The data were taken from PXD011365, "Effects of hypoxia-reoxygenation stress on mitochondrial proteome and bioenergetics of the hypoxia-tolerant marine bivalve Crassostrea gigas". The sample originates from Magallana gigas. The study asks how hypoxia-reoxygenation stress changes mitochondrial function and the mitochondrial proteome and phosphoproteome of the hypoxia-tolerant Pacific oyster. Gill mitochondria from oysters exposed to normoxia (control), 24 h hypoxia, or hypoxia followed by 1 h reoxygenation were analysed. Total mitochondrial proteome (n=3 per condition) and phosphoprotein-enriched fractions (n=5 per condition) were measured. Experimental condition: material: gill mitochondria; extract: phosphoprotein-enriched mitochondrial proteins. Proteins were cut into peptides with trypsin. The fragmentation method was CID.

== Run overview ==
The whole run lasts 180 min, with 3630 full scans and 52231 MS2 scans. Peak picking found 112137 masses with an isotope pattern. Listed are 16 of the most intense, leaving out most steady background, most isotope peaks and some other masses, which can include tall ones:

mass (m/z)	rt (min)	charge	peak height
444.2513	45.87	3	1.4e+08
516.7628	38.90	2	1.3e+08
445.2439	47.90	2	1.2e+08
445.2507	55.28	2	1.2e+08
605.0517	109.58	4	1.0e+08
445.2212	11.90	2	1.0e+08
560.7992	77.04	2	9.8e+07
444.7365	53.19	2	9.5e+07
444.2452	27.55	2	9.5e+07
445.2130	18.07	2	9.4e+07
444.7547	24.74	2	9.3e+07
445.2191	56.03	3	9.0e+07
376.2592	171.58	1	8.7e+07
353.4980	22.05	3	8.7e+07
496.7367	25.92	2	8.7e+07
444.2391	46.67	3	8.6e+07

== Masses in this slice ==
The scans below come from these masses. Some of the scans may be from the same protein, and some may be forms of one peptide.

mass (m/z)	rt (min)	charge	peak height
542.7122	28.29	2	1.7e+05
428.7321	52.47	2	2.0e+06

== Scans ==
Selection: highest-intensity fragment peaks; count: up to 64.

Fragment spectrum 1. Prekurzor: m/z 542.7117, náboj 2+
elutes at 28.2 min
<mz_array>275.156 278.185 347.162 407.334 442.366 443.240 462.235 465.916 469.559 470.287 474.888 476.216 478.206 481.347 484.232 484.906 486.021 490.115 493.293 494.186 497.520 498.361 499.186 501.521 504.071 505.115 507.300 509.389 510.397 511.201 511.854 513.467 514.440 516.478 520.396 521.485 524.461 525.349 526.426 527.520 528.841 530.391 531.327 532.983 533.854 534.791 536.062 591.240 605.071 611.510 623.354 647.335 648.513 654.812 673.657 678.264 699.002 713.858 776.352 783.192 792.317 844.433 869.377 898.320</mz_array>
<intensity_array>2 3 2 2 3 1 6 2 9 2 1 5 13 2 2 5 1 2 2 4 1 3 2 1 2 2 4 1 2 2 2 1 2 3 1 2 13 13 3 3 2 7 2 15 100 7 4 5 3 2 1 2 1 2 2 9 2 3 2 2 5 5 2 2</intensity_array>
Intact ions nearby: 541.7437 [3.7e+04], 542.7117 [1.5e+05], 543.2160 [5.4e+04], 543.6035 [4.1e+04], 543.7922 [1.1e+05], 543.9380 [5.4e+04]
Labelled peaks: 347.16 y3; 591.24 y5; 678.26 y6; 792.32 y7; 478.21 y8(2+); 494.19 b4
Interpretation: [+42.0106]-SYNSEDGDR (confidence 90%)

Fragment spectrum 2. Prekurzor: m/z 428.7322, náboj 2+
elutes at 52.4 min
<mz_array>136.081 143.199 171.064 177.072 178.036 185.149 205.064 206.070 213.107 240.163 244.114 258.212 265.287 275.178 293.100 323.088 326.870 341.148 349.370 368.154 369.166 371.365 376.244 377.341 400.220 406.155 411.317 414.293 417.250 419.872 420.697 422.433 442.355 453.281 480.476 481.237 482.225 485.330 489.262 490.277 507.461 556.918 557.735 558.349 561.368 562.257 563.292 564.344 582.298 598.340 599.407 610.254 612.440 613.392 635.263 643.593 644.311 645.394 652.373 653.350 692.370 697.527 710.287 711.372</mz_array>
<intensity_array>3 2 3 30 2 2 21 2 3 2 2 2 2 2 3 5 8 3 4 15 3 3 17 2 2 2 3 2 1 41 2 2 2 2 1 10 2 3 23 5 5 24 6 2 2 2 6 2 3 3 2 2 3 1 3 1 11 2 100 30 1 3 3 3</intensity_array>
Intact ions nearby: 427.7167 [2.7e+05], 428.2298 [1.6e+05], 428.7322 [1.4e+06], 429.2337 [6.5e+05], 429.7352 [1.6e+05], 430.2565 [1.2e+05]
Labelled peaks: 275.18 y2; 652.37 y5; 400.22 y6(2+); 368.15 b3; 481.24 b4; 582.30 b5
Interpretation: GFYLTQK (confidence 99%)

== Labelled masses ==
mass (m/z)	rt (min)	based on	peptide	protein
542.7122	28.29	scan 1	[+42.0106]-SYNSEDGDR	RNA helicase (A0A8W8IZS0)
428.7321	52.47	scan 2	GFYLTQK	Integrin alpha second immunoglobulin-like domain-containing protein (A0A8W8M8W7)